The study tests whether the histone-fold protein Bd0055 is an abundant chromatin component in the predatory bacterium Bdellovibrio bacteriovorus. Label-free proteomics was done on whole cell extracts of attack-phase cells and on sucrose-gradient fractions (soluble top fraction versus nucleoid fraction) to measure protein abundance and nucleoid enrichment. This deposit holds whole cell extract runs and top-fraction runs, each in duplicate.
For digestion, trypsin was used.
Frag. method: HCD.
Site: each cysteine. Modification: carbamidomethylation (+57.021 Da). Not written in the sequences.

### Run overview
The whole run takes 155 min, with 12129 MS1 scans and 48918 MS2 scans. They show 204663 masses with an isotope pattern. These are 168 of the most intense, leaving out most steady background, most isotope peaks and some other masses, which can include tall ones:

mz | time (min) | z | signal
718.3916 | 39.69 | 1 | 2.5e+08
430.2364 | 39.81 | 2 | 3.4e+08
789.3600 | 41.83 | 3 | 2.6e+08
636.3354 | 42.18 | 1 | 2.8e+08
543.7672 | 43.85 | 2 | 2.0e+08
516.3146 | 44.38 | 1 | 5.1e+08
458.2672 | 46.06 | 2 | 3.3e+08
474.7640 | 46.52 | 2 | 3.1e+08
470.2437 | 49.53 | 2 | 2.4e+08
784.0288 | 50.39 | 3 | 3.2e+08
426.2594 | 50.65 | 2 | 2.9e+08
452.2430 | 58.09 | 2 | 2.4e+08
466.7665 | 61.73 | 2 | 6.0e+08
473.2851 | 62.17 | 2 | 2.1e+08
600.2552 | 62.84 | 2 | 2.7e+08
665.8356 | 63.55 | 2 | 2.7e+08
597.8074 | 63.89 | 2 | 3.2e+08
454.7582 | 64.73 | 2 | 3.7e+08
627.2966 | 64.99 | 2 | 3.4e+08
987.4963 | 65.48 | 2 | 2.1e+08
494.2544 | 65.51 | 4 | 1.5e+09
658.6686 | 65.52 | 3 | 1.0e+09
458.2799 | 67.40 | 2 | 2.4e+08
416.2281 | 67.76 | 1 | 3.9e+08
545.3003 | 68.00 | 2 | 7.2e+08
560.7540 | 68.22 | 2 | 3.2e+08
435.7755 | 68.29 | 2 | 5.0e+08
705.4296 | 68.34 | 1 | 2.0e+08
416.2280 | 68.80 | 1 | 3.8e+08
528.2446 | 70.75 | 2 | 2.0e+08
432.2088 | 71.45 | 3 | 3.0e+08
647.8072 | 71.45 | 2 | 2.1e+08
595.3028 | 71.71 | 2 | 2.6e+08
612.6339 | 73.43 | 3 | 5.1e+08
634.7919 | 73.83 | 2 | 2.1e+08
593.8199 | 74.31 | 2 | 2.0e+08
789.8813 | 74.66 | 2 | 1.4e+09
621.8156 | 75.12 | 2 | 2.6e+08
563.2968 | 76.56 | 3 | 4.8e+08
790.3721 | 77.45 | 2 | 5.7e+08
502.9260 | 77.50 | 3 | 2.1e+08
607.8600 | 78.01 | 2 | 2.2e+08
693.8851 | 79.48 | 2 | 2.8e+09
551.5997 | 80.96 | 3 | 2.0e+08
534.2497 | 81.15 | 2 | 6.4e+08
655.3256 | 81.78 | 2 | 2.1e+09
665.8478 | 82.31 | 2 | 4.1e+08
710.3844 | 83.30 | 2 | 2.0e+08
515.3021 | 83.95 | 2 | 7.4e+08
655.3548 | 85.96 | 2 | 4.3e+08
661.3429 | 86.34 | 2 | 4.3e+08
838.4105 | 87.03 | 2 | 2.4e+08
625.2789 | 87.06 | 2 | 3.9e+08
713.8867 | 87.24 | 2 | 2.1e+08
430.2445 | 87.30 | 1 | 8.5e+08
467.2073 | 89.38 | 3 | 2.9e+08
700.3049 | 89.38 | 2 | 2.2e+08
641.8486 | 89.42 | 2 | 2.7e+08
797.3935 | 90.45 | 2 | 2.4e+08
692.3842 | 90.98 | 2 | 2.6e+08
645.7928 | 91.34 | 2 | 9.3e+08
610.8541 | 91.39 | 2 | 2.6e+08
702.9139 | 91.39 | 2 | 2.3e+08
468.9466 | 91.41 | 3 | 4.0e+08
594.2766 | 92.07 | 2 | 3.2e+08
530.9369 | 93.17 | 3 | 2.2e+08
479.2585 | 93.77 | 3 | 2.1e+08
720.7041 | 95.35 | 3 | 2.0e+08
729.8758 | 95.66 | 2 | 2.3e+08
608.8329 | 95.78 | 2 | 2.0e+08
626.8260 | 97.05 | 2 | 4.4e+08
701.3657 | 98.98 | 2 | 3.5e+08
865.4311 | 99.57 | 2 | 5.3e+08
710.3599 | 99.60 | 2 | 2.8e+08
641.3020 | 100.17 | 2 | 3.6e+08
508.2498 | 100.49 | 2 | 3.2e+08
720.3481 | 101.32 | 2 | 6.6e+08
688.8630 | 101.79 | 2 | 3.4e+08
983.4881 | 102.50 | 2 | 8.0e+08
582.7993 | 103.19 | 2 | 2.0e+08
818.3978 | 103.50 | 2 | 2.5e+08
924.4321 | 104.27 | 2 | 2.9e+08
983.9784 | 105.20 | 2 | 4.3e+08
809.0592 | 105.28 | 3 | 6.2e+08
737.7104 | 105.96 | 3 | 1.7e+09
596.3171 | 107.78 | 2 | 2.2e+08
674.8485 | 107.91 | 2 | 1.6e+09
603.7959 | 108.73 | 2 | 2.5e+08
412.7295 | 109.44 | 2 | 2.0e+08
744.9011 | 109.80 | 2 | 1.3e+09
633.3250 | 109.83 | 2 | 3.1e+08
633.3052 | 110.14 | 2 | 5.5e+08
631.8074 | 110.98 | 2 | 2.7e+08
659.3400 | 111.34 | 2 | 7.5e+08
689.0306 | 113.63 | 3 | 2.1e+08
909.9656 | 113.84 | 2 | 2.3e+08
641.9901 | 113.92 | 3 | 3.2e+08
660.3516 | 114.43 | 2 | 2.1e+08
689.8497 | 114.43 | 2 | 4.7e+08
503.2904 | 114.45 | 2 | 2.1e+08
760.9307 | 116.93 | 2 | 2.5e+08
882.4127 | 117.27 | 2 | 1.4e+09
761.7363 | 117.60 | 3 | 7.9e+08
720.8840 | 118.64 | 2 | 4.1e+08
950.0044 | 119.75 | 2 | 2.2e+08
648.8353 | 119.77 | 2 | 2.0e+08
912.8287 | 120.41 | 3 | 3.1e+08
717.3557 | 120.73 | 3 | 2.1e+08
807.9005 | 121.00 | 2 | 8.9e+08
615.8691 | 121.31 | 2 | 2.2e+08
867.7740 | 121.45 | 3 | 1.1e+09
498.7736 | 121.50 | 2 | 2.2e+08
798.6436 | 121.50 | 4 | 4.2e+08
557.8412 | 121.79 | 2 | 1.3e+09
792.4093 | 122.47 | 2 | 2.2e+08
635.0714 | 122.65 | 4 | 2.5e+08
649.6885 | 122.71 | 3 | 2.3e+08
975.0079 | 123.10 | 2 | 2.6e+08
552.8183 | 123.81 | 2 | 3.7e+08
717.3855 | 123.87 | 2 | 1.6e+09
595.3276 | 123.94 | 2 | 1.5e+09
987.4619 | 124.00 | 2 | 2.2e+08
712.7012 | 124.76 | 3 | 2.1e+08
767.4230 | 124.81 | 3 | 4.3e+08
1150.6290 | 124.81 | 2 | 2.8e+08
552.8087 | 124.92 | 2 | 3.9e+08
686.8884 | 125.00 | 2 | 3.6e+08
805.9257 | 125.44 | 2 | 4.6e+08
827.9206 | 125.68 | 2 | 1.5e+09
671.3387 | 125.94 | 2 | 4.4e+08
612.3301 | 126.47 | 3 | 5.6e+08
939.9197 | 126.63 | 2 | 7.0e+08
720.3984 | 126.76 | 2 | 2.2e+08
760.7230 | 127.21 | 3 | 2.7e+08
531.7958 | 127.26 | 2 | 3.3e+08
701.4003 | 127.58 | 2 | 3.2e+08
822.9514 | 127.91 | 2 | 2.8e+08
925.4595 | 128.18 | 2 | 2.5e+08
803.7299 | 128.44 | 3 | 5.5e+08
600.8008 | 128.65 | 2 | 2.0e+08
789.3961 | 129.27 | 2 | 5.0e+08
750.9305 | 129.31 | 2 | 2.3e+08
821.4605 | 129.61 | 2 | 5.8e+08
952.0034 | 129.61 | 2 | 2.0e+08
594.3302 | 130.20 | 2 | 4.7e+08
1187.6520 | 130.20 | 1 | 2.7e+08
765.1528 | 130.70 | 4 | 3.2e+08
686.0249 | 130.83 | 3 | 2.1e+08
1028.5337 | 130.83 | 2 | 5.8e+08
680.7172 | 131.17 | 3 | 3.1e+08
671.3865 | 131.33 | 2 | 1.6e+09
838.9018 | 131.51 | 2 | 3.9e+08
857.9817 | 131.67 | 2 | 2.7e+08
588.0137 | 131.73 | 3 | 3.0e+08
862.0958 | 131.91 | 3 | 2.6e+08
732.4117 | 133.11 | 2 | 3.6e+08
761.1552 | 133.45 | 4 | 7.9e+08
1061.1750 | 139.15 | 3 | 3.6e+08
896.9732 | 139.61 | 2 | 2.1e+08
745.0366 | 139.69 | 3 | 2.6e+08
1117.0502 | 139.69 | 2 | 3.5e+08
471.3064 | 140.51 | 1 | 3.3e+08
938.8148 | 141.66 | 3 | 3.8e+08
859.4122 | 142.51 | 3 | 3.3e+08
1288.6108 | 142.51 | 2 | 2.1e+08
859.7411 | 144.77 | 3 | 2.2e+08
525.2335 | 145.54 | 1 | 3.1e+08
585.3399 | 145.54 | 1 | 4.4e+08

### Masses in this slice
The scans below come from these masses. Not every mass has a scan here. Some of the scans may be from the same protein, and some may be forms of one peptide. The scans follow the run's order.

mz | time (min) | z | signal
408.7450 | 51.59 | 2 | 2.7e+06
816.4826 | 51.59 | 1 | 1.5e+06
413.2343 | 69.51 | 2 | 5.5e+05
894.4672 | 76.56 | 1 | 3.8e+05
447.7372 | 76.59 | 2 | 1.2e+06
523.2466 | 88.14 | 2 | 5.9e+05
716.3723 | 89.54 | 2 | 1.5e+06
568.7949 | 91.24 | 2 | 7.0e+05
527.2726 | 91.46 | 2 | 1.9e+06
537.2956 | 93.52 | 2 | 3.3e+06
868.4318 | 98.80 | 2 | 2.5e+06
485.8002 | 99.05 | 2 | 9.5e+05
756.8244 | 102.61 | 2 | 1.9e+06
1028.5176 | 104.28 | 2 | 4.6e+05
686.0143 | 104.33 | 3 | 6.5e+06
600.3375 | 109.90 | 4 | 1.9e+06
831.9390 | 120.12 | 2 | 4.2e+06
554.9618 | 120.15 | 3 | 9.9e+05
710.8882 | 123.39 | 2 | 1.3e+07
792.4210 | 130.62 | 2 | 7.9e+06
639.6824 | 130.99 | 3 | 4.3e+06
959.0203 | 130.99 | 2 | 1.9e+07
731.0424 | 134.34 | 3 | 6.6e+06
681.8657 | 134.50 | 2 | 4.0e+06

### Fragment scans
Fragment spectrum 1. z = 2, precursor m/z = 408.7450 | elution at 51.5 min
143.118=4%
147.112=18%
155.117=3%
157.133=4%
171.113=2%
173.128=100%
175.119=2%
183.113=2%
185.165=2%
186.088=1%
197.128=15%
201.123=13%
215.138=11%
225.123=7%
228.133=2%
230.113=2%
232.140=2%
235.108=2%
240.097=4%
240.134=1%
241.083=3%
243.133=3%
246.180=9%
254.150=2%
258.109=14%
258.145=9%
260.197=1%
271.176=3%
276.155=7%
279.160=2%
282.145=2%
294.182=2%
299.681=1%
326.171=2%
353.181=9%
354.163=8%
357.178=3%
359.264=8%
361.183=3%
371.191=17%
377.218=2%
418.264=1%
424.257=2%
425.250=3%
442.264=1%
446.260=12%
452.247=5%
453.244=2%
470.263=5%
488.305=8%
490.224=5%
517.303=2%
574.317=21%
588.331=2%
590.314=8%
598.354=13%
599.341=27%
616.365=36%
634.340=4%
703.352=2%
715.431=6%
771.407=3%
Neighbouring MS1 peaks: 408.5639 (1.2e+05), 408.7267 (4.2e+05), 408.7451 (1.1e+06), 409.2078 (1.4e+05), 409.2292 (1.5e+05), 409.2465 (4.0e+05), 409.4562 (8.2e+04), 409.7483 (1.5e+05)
Possible identities:
- TVQELVK [high, 99%]
Matched peaks:
147.112: y1
173.128: a2
183.113: b2-H2O
201.123: b2
215.138: internal-EL-CO
225.123: internal-EL-H2O
228.133: internal-VQ
230.113: internal-QE-CO
240.097: internal-QE-H2O
243.133: internal-EL
246.180: y2
258.109: internal-QE
299.681: y5-H2O++
353.181: internal-QEL-H2O
357.178: internal-VQE
359.264: y3
371.191: internal-QEL
470.263: internal-VQEL
488.305: y4
598.354: y5-H2O
599.341: y5-NH3
616.365: y5
715.431: y6

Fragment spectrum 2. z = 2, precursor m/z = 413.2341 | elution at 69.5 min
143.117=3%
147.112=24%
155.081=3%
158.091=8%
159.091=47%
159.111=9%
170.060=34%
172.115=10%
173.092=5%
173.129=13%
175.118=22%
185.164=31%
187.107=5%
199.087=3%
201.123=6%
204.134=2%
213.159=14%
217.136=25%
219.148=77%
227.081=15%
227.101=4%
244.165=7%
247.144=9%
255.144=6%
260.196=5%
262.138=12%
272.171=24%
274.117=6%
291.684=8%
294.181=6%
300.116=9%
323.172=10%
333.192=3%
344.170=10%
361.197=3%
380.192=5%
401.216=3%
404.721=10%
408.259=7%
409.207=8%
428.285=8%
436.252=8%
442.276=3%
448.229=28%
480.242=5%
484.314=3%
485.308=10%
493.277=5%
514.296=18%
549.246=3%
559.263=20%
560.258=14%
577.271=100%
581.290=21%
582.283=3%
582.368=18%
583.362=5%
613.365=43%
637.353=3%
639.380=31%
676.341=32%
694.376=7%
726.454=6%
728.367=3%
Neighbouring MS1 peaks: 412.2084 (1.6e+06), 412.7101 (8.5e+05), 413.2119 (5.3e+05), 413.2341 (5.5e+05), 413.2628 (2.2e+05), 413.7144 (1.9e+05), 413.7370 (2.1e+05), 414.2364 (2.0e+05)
Possible identities:
- WGPGPALK [high, 99%]
Matched peaks:
147.112: y1
159.091: imm(W)
260.196: y2
291.684: y6++
404.721: precursor-NH3++
428.285: y4
485.308: y5
639.380: y7
Looks chimeric with: VIVLEPR, charge 2, m/z 413.26; its peaks: y1 175.118, b2 213.159, y2 272.171, y3 401.216, y4 514.296, y5 613.365, y6 726.454

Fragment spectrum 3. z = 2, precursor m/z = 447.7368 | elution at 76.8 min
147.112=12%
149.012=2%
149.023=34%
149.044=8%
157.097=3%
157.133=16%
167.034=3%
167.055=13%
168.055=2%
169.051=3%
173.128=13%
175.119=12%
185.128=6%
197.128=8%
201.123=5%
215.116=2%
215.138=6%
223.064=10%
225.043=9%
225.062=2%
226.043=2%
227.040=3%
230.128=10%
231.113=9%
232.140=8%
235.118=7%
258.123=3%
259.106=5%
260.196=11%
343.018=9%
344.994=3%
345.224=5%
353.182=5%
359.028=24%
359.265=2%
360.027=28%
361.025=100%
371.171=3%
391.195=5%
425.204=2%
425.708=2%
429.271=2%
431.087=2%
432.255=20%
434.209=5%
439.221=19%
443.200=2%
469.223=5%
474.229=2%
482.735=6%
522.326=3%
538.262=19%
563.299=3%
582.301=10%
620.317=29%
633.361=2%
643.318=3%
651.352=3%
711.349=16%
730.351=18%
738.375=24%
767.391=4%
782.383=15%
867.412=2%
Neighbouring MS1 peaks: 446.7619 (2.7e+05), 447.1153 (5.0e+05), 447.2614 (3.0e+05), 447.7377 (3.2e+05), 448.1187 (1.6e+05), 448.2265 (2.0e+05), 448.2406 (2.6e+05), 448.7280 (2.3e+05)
Possible identities:
- GVSIFSER [fairly high, 90%]
Matched peaks:
157.097: b2
175.119: y1
391.195: y3
439.221: precursor-NH3++
538.262: y4
651.352: y5
738.375: y6

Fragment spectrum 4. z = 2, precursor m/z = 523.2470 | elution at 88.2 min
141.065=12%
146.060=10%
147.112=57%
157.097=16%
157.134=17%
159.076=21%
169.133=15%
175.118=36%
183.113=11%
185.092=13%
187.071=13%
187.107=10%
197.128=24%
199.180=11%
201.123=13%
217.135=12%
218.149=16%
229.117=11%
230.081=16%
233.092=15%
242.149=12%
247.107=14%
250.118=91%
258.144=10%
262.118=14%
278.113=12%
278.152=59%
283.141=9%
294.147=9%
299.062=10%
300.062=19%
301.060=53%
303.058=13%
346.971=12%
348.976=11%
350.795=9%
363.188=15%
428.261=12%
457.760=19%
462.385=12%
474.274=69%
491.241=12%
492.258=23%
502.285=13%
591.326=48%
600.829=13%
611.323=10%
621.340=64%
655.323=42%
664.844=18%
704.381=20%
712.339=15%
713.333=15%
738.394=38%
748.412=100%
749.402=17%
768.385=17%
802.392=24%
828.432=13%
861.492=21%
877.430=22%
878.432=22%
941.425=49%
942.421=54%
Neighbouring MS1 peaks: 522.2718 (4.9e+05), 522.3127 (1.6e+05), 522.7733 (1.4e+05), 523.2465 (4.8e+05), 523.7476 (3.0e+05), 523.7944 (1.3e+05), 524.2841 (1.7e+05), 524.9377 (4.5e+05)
Possible identities:
- NYM[+15.9949]FPVMK [high, 99%]
Matched peaks:
147.112: y1
250.118: a2
278.113: b2
278.152: y2
474.274: y4
621.340: y5
704.381: y6-CH4SO

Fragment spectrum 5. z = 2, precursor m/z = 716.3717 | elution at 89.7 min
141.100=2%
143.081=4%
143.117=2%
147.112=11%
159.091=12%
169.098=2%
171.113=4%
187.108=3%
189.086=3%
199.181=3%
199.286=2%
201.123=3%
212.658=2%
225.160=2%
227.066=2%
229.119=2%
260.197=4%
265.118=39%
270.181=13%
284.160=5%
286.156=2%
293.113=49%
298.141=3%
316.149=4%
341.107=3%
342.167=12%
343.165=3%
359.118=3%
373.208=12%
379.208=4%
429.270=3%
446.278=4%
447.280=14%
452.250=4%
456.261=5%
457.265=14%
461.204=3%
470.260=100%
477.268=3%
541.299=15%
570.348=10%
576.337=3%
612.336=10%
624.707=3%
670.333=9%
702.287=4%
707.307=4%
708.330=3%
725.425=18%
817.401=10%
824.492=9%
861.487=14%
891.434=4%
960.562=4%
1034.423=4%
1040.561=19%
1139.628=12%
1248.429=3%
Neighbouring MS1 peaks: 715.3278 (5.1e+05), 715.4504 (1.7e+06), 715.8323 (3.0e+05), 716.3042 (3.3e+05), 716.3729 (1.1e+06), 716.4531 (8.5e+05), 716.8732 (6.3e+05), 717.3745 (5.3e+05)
Possible identities:
- YEVSEVIAAPPEK [high, 99%]
Matched peaks:
141.100: internal-AP-CO
143.081: internal-AA
147.112: y1
169.098: internal-AP
187.108: internal-VS
201.123: internal-EV-CO
229.119: internal-EV
265.118: a2
293.113: b2
298.141: internal-EVS-H2O
316.149: internal-EVS
373.208: y3
452.250: y4-H2O
461.204: b4-H2O
470.260: y4
477.268: y9++
541.299: y5
612.336: y6
725.425: y7
824.492: y8
891.434: b8
1040.561: y10
1139.628: y11

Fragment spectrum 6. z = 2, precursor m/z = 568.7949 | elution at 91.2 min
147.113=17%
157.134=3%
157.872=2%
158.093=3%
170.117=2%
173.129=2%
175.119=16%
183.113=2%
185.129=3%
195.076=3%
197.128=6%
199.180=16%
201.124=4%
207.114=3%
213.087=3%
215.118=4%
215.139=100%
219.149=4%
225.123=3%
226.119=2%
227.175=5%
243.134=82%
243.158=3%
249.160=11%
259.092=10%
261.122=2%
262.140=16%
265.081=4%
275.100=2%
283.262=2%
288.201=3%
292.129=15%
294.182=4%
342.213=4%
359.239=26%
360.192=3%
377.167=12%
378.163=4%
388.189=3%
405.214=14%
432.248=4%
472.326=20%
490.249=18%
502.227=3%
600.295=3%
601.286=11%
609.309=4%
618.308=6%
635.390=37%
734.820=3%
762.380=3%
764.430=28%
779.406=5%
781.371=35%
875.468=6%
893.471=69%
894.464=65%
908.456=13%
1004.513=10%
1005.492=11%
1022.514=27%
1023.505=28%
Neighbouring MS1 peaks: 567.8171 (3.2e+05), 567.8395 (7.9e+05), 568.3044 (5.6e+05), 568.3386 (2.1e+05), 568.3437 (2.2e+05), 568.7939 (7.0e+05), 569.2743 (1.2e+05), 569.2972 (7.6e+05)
Possible identities:
- IEIYQLDDK [high, 99%]
Matched peaks:
147.113: y1
215.139: a2
225.123: b2-H2O
243.134: b2
262.140: y2
292.129: internal-YQ
377.167: y3
405.214: internal-IYQ
490.249: y4
600.295: y5-H2O
601.286: y5-NH3
618.308: y5
781.371: y6
894.464: y7
1005.492: y8-H2O
1023.505: y8

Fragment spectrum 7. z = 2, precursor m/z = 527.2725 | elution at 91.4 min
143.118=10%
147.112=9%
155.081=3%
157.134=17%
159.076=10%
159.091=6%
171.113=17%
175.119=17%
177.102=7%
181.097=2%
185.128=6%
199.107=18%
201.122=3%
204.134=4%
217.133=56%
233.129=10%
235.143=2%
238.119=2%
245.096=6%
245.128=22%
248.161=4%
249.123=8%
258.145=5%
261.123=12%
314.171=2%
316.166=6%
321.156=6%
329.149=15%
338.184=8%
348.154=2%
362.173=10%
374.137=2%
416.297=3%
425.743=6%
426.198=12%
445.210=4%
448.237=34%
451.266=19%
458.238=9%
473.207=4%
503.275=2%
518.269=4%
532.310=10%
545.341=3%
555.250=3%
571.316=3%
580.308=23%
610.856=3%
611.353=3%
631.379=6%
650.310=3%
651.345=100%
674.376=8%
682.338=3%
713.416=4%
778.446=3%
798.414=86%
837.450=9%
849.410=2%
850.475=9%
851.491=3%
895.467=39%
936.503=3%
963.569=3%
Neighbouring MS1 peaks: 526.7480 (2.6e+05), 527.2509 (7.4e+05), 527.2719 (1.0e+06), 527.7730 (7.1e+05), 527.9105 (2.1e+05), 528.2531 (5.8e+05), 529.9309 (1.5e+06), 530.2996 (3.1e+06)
Possible identities:
- GTPFAEIYR [high, 99%]
Matched peaks:
159.076: b2
171.113: internal-TP-CO
175.119: y1
181.097: internal-TP-H2O
199.107: internal-TP
217.133: internal-PF-CO
238.119: b3-H2O
245.128: internal-PF
314.171: internal-AEI
316.166: internal-PFA
321.156: y2-NH3
338.184: y2
348.154: internal-FAE
445.210: internal-PFAE
448.237: y7++
451.266: y3
518.269: precursor-H2O++
580.308: y4
651.345: y5
798.414: y6
895.467: y7

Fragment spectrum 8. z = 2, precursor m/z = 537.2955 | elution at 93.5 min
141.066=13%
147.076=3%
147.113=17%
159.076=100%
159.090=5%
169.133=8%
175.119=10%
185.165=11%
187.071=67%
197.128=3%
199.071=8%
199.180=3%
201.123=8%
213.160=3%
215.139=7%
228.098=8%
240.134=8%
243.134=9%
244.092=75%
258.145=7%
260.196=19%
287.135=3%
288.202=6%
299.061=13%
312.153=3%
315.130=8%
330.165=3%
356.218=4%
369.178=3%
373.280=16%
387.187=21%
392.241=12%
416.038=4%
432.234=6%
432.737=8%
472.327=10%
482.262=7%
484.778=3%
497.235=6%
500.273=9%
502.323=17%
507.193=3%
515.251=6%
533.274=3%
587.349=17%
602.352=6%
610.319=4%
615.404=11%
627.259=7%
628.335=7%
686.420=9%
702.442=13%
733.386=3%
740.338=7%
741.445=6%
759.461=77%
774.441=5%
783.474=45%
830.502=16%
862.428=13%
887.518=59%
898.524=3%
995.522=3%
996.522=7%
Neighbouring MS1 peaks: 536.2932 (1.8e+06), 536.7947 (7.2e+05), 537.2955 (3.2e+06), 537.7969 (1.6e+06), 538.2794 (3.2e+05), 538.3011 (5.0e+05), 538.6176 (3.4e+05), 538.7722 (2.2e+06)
Possible identities:
- DAGAGSIEILK [high, 99%]
Matched peaks:
147.113: y1
159.076: a2
187.071: b2
201.123: internal-SI
215.139: internal-IE-CO
240.134: internal-GSI-H2O
243.134: internal-IE
244.092: b3
258.145: internal-GSI
260.196: y2
287.135: a4
312.153: internal-SIE-H2O
315.130: b4
330.165: internal-SIE
356.218: internal-IEI
373.280: y3
387.187: internal-GSIE
502.323: y4
615.404: y5
702.442: y6
741.445: y7-H2O
759.461: y7
830.502: y8
887.518: y9

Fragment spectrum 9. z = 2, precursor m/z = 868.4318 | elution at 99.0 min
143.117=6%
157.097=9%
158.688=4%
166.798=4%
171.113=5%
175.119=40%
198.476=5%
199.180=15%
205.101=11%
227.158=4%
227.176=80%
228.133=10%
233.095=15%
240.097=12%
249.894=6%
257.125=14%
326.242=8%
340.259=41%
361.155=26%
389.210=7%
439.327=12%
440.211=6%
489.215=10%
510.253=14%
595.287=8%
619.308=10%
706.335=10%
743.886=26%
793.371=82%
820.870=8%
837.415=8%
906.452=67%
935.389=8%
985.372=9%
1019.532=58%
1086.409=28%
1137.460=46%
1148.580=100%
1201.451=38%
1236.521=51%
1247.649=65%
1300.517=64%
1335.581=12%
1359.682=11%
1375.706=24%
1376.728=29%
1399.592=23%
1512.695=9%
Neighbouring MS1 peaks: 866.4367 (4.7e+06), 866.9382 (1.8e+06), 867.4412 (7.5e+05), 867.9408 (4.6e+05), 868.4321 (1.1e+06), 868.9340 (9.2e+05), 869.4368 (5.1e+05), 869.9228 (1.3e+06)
Possible identities:
- TMQQVEILSSTEVDR [high, 99%]
Matched peaks:
175.119: y1
199.180: internal-IL-CO
205.101: a2
227.176: internal-IL
228.133: internal-QV
233.095: b2
257.125: internal-QQ
361.155: b3
389.210: y3
489.215: b4
619.308: y5
706.335: y6
793.371: y7
906.452: y8
1019.532: y9
1148.580: y10
1247.649: y11
1375.706: y12

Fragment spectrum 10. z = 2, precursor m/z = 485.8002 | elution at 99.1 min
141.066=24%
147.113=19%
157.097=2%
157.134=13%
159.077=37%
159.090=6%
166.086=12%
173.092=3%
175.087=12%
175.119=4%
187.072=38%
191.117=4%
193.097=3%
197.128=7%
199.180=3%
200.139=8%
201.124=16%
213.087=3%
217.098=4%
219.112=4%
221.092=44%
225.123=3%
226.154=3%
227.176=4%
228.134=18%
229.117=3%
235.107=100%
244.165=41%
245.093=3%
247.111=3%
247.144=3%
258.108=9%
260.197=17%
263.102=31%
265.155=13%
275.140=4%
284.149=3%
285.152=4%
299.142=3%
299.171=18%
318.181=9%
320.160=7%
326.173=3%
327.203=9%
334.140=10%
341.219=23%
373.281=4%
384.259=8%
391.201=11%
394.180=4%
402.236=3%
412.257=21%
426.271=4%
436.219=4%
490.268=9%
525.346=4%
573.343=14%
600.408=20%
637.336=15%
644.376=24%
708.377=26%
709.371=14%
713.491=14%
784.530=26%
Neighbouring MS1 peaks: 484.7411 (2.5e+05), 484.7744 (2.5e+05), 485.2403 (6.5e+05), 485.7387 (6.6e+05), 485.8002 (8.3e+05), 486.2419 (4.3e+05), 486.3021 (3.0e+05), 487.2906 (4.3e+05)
Possible identities:
- GEAINLILK [high, 99%]
Matched peaks:
147.113: y1
159.077: a2
187.072: b2
258.108: b3
260.197: y2
299.171: internal-AIN
341.219: internal-INL
373.281: y3
384.259: y7-NH3++
412.257: internal-AINL
600.408: y5
713.491: y6
784.530: y7

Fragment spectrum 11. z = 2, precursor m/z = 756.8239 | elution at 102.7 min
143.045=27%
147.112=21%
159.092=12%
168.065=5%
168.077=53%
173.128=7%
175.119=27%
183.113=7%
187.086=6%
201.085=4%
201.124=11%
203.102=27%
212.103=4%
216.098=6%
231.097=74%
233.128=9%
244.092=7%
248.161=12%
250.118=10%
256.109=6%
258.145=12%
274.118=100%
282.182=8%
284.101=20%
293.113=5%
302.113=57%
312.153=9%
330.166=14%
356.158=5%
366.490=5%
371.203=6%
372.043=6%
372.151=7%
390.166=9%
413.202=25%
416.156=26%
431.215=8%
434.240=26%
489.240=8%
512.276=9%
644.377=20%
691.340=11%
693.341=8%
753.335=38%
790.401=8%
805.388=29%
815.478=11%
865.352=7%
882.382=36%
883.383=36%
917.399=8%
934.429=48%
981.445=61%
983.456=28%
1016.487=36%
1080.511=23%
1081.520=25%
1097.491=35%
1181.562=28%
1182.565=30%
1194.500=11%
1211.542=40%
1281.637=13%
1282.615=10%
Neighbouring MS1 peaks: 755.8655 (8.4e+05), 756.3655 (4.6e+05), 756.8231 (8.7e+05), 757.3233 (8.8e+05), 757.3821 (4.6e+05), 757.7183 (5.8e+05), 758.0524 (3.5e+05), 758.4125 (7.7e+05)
Possible identities:
- DWNYENEQWTK [high, 99%]
Matched peaks:
147.112: y1
159.092: imm(W)
248.161: y2
274.118: a2
284.101: b2-H2O
302.113: b2
372.151: internal-NEQ
416.156: b3
434.240: y3
691.340: y5
805.388: y6
917.399: y7-NH3
934.429: y7
1097.491: y8
1194.500: y9-NH3
1211.542: y9
Looks chimeric with: TEVTVVEGMQFDR, charge 2, m/z 755.86; its peaks: y1 175.119, b2 231.097, b3 330.166, b4 431.215, y6 753.335, y7 882.382, y8 981.445, y9 1080.511, y10 1181.562

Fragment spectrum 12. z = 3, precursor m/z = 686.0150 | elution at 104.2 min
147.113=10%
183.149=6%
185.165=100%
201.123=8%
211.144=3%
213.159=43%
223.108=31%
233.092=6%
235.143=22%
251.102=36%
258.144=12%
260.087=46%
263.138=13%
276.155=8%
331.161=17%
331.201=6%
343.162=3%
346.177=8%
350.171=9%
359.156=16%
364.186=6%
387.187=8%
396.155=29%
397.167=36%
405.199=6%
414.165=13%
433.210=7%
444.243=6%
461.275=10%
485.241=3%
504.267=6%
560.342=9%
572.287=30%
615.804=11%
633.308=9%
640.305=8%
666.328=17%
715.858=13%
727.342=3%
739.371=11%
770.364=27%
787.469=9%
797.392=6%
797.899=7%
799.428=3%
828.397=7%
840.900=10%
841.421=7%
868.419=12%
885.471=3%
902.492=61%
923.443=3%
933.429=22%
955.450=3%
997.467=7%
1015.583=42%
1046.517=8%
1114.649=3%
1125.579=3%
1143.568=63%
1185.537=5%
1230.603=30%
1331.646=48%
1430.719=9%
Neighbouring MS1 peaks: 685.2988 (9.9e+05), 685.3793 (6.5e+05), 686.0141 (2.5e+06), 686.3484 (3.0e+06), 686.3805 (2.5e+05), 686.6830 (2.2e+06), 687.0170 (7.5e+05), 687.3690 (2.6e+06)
Possible identities:
- LVYSYVTSPLYHEVEEK [high, 99%]
Matched peaks:
147.113: y1
183.149: internal-PL-CO
185.165: a2
201.123: internal-VT
211.144: internal-PL
213.159: b2
223.108: internal-YS-CO
233.092: internal-YS-H2O
235.143: internal-VY-CO
251.102: internal-YS
258.144: y2-H2O
263.138: internal-VY
276.155: y2
346.177: internal-YVT-H2O
350.171: internal-VYS
364.186: internal-YVT
387.187: y3-H2O
396.155: internal-YSY-H2O
405.199: y3
414.165: internal-YSY
504.267: y4
572.287: y9++
615.804: y10++
633.308: y5
640.305: internal-PLYHE
666.328: y11++
715.858: y12++
770.364: y6
797.392: y13++
797.899: y13++ M+1
933.429: y7
1046.517: y8
1143.568: y9
1230.603: y10
1331.646: y11
1430.719: y12

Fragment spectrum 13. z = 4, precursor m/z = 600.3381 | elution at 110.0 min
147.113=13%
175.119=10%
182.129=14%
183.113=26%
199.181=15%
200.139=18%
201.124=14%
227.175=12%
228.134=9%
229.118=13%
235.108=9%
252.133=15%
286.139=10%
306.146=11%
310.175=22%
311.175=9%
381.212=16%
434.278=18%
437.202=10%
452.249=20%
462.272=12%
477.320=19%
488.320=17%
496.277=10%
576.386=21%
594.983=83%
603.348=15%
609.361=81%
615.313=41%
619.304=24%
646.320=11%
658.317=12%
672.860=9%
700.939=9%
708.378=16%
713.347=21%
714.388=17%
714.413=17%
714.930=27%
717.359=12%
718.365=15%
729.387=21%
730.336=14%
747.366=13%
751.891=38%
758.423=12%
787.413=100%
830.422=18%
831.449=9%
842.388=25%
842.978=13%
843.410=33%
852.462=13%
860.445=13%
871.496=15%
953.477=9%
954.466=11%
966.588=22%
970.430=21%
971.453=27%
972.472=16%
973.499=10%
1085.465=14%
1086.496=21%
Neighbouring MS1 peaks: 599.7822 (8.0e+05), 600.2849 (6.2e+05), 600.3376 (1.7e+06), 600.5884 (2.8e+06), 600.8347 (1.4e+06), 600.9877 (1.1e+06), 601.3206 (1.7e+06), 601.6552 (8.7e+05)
Possible identities:
- LILHVGPVHPPGPIQEVYAAYK [high, 99%]
Matched peaks:
147.113: y1
199.181: a2
227.175: b2
252.133: internal-PPG
306.146: internal-YAA
310.175: y2
381.212: y3
452.249: y4
462.272: internal-PPGPI
477.320: b4
576.386: b5
609.361: b12++
615.313: y5
842.978: b16++
953.477: y8-H2O
966.588: b9
Looks chimeric with: LDGAEYLMMR, charge 2, m/z 599.78; its peaks: y1 175.119, b2 229.118, b3 286.139, y3 437.202, y5 713.347, y6 842.388

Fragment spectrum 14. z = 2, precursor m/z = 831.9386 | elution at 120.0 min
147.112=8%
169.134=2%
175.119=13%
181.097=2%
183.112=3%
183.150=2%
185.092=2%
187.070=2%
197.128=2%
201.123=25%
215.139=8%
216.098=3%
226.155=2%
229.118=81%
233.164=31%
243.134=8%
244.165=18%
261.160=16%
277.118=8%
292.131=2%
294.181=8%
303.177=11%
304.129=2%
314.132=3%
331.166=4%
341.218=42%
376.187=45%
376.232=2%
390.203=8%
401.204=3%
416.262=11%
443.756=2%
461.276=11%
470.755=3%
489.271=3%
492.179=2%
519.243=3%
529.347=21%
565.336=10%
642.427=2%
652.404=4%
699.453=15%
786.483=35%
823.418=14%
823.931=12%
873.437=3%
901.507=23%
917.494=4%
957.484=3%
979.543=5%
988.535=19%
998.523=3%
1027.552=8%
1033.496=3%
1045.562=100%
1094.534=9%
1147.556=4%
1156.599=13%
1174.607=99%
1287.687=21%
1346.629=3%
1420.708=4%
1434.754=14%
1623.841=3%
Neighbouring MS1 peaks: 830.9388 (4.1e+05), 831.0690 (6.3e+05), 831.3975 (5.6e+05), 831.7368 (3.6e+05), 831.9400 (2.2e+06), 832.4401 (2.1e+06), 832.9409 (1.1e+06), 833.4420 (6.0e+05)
Possible identities:
- VEFIEGSDSGILLQR [high, 99%]
Matched peaks:
175.119: y1
187.070: internal-EG
201.123: a2
215.139: internal-IE-CO
229.118: b2
233.164: internal-FI-CO
243.134: internal-IE
261.160: internal-FI
277.118: internal-EF
303.177: y2
376.187: b3
390.203: internal-EFI
416.262: y3
461.276: a4
489.271: b4
519.243: internal-EFIE
529.347: y4
642.427: y5
699.453: y6
786.483: y7
823.418: precursor-NH3++
901.507: y8
988.535: y9
1027.552: y10-H2O
1045.562: y10
1156.599: y11-H2O
1174.607: y11
1287.687: y12
1434.754: y13

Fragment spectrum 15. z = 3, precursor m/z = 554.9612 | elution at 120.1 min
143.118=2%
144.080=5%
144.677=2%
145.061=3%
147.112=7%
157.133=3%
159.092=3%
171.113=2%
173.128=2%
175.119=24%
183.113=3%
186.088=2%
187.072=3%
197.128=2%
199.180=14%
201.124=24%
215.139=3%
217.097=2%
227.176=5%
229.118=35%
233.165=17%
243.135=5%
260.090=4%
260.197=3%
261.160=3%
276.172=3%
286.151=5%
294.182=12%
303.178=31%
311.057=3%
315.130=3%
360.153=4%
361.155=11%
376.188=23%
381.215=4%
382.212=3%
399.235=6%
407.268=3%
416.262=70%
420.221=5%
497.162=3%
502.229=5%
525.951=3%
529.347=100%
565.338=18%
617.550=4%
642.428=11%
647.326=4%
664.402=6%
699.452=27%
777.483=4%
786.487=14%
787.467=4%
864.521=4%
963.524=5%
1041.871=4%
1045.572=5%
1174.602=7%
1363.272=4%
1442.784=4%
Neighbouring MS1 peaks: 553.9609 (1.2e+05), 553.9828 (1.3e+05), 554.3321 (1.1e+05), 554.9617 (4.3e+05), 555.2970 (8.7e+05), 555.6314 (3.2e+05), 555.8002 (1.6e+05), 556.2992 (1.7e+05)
The same neutral mass as scan 14, at another charge and at about the same time. The peaks in common include that scan's y2, y3, y4, y5, y6, y7, y10 and y11.
Possible identities:
- VEFIEGSDSGILLQR [high, 99%]
Matched peaks:
143.118: internal-GI-CO
145.061: internal-GS
171.113: internal-GI
175.119: y1
187.072: internal-EG
199.180: internal-IL-CO
201.124: a2
215.139: internal-IE-CO
227.176: internal-IL
229.118: b2
233.165: internal-FI-CO
243.135: internal-IE
260.090: internal-GSD
261.160: internal-FI
286.151: y2-NH3
303.178: y2
376.188: b3
399.235: y3-NH3
416.262: y3
529.347: y4
642.428: y5
699.452: y6
786.487: y7
1045.572: y10
1174.602: y11

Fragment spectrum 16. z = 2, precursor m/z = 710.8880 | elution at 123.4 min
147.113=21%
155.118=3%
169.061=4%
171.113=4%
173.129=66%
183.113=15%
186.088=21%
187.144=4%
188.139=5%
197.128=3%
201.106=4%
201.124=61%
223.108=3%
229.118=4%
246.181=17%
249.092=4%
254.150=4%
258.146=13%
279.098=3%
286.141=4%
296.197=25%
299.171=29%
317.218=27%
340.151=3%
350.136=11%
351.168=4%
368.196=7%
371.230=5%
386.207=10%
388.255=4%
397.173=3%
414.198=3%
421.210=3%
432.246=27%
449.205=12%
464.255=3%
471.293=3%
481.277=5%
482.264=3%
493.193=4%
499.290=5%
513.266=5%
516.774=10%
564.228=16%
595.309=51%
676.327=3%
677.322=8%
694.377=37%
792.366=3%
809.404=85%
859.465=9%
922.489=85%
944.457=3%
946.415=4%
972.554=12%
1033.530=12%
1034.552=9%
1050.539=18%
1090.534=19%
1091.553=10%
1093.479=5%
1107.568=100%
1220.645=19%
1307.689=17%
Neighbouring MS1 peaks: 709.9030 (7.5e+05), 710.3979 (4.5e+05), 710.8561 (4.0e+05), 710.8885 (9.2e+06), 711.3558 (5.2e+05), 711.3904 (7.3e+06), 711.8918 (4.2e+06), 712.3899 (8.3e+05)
Possible identities:
- LSLGQLDVYDAVK [high, 99%]
Matched peaks:
147.113: y1
171.113: internal-LG
173.129: a2
183.113: b2-H2O
186.088: internal-GQ
201.124: b2
229.118: internal-LD
246.181: y2
258.146: internal-SLG
279.098: internal-YD
286.141: internal-DAV
296.197: b3-H2O
299.171: internal-LGQ
317.218: y3
350.136: internal-YDA
371.230: b4
386.207: internal-SLGQ
414.198: internal-GQLD
432.246: y4
449.205: internal-VYDA
471.293: a5
481.277: b5-H2O
482.264: b5-NH3
493.193: internal-DVYD
499.290: b5
516.774: y9-H2O++
595.309: y5
694.377: y6
809.404: y7
922.489: y8
1050.539: y9
1090.534: y10-NH3
1107.568: y10
1220.645: y11
1307.689: y12

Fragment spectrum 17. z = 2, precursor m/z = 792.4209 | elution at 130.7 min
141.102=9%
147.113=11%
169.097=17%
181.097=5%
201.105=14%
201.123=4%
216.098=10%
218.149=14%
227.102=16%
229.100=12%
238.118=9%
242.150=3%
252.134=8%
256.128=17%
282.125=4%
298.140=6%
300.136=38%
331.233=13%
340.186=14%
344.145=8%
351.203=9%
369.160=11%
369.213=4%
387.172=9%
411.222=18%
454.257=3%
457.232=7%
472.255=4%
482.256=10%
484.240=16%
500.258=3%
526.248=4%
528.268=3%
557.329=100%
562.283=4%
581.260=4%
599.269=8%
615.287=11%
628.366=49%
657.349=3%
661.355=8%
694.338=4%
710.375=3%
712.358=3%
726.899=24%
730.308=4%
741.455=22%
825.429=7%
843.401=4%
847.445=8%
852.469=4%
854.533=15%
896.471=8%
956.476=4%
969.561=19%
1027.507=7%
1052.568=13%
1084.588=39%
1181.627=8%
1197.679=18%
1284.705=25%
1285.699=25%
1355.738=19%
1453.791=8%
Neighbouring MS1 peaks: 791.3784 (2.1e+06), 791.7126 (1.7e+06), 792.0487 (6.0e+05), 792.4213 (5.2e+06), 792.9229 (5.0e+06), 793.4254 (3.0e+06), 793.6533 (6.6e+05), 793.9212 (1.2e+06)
Possible identities:
- MPASLDDLLAPELAK [high, 99%]
Matched peaks:
141.102: internal-PA-CO
147.113: y1
169.097: internal-PA
201.105: a2
201.123: y2-NH3
218.149: y2
227.102: internal-PE
229.100: b2
238.118: internal-PAS-H2O
256.128: internal-PAS
282.125: b3-H2O
298.140: internal-APE
300.136: b3
331.233: y3
340.186: internal-PEL
344.145: internal-LDD
369.160: b4-H2O
369.213: internal-PASL
387.172: b4
411.222: internal-LAPE
457.232: internal-LDDL
472.255: a5
484.240: internal-PASLD
500.258: b5
557.329: y5
599.269: internal-PASLDD
615.287: b6
628.366: y6
726.899: y14++
730.308: b7
741.455: y7
843.401: b8
854.533: y8
956.476: b9
969.561: y9
1027.507: b10
1084.588: y10
1197.679: y11
1284.705: y12
1285.699: y12 M+1
1355.738: y13

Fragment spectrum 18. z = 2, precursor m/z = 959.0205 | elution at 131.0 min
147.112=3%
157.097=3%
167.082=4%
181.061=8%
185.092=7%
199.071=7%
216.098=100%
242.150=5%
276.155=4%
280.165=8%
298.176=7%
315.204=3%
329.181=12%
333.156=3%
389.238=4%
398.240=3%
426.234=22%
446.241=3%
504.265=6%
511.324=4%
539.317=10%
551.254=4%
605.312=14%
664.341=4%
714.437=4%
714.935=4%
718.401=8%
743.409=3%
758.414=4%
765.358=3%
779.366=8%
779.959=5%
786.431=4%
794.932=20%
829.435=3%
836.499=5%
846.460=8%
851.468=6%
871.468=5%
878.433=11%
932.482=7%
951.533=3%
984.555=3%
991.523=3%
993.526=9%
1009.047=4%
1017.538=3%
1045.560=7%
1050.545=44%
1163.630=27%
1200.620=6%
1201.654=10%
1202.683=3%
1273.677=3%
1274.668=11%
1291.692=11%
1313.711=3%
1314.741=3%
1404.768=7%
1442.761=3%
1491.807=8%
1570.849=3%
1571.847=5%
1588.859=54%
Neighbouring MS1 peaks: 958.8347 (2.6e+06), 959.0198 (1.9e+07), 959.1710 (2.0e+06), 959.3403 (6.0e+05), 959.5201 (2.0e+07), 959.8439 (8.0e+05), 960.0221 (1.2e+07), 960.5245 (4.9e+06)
Possible identities:
- SQIPSLQLGFQITDLEK [high, 99%]
Matched peaks:
147.112: y1
157.097: internal-PS-CO
167.082: internal-PS-H2O
185.092: internal-PS
199.071: b2-NH3
216.098: b2
242.150: internal-QI
276.155: y2
280.165: internal-IPS-H2O
298.176: internal-IPS
329.181: b3
333.156: internal-GFQ
389.238: y3
398.240: a4
426.234: b4
446.241: internal-QLGF
504.265: y4
539.317: internal-PSLQL
605.312: y5
718.401: y6
794.932: y14++
829.435: y7-NH3
846.460: y7
851.468: y15++
993.526: y8
1050.545: y9
1163.630: y10
1273.677: y11-H2O
1274.668: y11-NH3
1291.692: y11
1404.768: y12
1491.807: y13
1570.849: y14-H2O
1571.847: y14-NH3
1588.859: y14

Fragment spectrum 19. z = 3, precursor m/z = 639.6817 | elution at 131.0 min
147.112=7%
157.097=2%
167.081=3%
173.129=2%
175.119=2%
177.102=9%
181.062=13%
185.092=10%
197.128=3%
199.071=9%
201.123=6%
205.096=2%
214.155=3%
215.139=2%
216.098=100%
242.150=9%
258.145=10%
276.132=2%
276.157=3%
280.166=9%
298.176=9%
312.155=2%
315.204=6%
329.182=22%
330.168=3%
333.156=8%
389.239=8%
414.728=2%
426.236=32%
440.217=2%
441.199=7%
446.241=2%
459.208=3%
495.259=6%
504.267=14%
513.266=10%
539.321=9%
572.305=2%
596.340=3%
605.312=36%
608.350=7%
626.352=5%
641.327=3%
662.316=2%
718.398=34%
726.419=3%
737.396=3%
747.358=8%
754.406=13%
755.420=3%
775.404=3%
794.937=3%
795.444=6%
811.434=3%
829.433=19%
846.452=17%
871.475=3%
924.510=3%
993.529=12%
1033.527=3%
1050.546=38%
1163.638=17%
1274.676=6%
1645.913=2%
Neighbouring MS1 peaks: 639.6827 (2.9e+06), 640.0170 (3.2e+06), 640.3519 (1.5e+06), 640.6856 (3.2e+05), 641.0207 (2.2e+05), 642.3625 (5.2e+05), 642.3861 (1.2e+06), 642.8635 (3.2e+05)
The same neutral mass as scan 18, at another charge and at about the same time. Recurring here: scan 18's y4, y5, y6, y7, y8, y9, y10 and y14++.
Possible identities:
- SQIPSLQLGFQITDLEK [high, 99%]
Matched peaks:
147.112: y1
157.097: internal-PS-CO
167.081: internal-PS-H2O
173.129: internal-SL-CO
177.102: internal-GF-CO
185.092: internal-PS
197.128: internal-IT-H2O
199.071: b2-NH3
201.123: internal-SL
205.096: internal-GF
214.155: internal-QI-CO
215.139: internal-IT
216.098: b2
242.150: internal-QI
258.145: y2-H2O
276.132: internal-FQ
276.157: y2
280.166: internal-IPS-H2O
298.176: internal-IPS
312.155: b3-NH3
329.182: b3
330.168: internal-ITD
333.156: internal-GFQ
389.239: y3
414.728: y7-H2O++
426.236: b4
446.241: internal-QLGF
459.208: internal-TDLE
495.259: b5-H2O
504.267: y4
513.266: b5
539.321: internal-PSLQL
596.340: internal-PSLQLG
605.312: y5
608.350: b6-H2O
626.352: b6
718.398: y6
726.419: a7
754.406: b7
794.937: y14++
795.444: y14++ M+1
829.433: y7-NH3
846.452: y7
924.510: b9
993.529: y8
1033.527: y9-NH3
1050.546: y9
1163.638: y10
1274.676: y11-NH3

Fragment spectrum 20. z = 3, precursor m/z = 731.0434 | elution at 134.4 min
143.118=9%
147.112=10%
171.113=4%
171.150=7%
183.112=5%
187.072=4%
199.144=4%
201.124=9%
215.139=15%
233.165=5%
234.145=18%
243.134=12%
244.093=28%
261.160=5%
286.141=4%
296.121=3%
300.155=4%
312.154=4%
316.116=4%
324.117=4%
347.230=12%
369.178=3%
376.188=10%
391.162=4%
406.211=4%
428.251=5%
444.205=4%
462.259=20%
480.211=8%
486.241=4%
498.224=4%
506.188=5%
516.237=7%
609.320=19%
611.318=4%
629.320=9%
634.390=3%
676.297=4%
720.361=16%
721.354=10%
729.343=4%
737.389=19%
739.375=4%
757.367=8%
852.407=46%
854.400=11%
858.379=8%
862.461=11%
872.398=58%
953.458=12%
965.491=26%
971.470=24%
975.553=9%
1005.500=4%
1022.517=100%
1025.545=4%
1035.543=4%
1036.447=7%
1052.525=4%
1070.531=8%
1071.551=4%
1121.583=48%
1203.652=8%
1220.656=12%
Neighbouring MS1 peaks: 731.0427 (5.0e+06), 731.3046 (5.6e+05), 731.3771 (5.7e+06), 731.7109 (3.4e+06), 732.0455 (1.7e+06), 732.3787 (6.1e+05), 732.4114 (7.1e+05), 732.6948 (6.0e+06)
Possible identities:
- IEGESLGADVVVGLDQFDLSK [medium, 70%]
- IEGESLGADVVVGLDQFDISK [very low, 25%]
Matched peaks (top candidate):
143.118: internal-LG-CO
147.112: y1
171.113: internal-LG
171.150: internal-VV-CO
183.112: internal-SL-H2O
187.072: internal-EG
199.144: internal-VV
201.124: internal-SL
215.139: a2
234.145: y2
243.134: b2
244.093: internal-DQ
286.141: internal-ADV
300.155: b3
316.116: internal-EGE
347.230: y3
376.188: internal-FDL
391.162: internal-DQF
462.259: y4
498.224: b5-H2O
506.188: internal-DQFD
516.237: b5
609.320: y5
629.320: b6
720.361: y6-NH3
737.389: y6
739.375: b8-H2O
757.367: b8
852.407: y7
854.400: b9-H2O
872.398: b9
953.458: b10-H2O
965.491: y8
971.470: b10
1005.500: y9-NH3
1022.517: y9
1052.525: b11-H2O
1070.531: b11
1121.583: y10
1220.656: y11

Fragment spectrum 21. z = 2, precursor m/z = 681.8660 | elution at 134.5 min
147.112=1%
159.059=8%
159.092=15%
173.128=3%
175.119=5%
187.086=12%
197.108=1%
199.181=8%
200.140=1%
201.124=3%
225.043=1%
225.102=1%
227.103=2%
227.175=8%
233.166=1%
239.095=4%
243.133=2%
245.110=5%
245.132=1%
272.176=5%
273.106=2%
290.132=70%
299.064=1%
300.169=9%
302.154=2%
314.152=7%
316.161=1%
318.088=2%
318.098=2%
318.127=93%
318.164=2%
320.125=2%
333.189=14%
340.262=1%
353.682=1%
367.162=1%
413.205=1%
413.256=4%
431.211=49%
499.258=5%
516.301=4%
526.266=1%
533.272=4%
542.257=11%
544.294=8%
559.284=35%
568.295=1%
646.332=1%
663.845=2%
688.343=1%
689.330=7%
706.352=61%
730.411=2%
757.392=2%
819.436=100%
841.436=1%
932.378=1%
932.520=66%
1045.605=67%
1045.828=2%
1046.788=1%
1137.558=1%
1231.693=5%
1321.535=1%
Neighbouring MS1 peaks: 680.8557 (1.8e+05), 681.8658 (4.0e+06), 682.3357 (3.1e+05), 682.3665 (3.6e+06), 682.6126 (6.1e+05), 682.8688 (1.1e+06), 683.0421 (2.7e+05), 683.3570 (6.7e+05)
Possible identities:
- MWLIIFPEGTR [high, 99%]
Matched peaks:
159.092: imm(W)
175.119: y1
199.181: internal-LI-CO
227.103: internal-PE
227.175: internal-LI
272.176: internal-WL-CO
290.132: a2
300.169: internal-WL
316.161: y3-NH3
318.127: b2
333.189: y3
340.262: internal-LII
353.682: y6++
413.205: b3-H2O
413.256: internal-WLI
431.211: b3
516.301: a4
542.257: y5-NH3
544.294: b4
559.284: y5
688.343: y6-H2O
689.330: y6-NH3
706.352: y6
819.436: y7
932.520: y8
1045.605: y9
1231.693: y10

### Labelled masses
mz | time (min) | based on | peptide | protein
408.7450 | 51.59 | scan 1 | TVQELVK | Putative lactoylglutathione lyase (Q6MK89)
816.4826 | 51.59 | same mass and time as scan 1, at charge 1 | TVQELVK | Putative lactoylglutathione lyase (Q6MK89)
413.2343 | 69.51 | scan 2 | WGPGPALK | thiB
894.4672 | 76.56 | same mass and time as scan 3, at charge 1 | GVSIFSER | Acyltransferase family protein (Q6MJ88)
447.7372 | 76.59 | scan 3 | GVSIFSER | Acyltransferase family protein (Q6MJ88)
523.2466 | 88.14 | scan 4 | NYM[+15.9949]FPVMK | thiB
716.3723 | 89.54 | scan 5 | YEVSEVIAAPPEK | Polyketide cyclase (Q6MH82)
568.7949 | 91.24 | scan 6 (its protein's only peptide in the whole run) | IEIYQLDDK | YaeQ family protein (Q6MN76) (rests on one peptide)
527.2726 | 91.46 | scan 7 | GTPFAEIYR | Acyltransferase family protein (Q6MJ88)
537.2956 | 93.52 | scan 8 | DAGAGSIEILK | Polyketide cyclase (Q6MH82)
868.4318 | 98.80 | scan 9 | TMQQVEILSSTEVDR | thiB
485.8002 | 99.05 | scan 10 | GEAINLILK | Acyltransferase family protein (Q6MJ88)
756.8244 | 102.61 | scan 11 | DWNYENEQWTK | Acyltransferase family protein (Q6MJ88)
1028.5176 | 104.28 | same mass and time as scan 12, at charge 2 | LVYSYVTSPLYHEVEEK | thiB
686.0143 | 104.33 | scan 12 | LVYSYVTSPLYHEVEEK | thiB
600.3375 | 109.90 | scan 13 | LILHVGPVHPPGPIQEVYAAYK | Acyltransferase family protein (Q6MJ88)
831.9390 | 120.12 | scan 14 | VEFIEGSDSGILLQR | thiB
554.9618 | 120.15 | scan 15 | VEFIEGSDSGILLQR | thiB
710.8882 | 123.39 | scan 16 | LSLGQLDVYDAVK | thiB
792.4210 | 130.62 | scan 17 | MPASLDDLLAPELAK | thiB
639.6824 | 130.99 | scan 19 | SQIPSLQLGFQITDLEK | Putative lactoylglutathione lyase (Q6MK89)
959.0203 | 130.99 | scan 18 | SQIPSLQLGFQITDLEK | Putative lactoylglutathione lyase (Q6MK89)
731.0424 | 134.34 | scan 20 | IEGESLGADVVVGLDQFDLSK (I or L uncertain) | thiB
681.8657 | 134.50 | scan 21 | MWLIIFPEGTR | Acyltransferase family protein (Q6MJ88)

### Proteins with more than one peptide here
- Scans 1, 18 and 19: 2 peptides of Putative lactoylglutathione lyase (Bd2520, Q6MK89). These scans cover residues 61-84 of its 118 residues.
- Scans 2, 4, 9, 12, 14, 15, 16, 17 and 20: 8 peptides of Thiamine ABC transporter (thiB, Q6MQ87). These scans cover residues 47-54, 65-79, 82-102, 112-124, 152-166, 227-243, 295-302 and 318-332 of its 346 residues.
- Scans 3, 7, 10, 11, 13 and 21: 6 peptides of Acyltransferase family protein (Bd2895, Q6MJ88). These scans cover residues 3-13, 58-66, 133-141, 149-159, 171-178 and 207-228 of its 256 residues.
- Scans 5 and 8: 2 peptides of Polyketide cyclase (Bd3674, Q6MH82). These scans cover residues 29-41 and 87-97 of its 176 residues.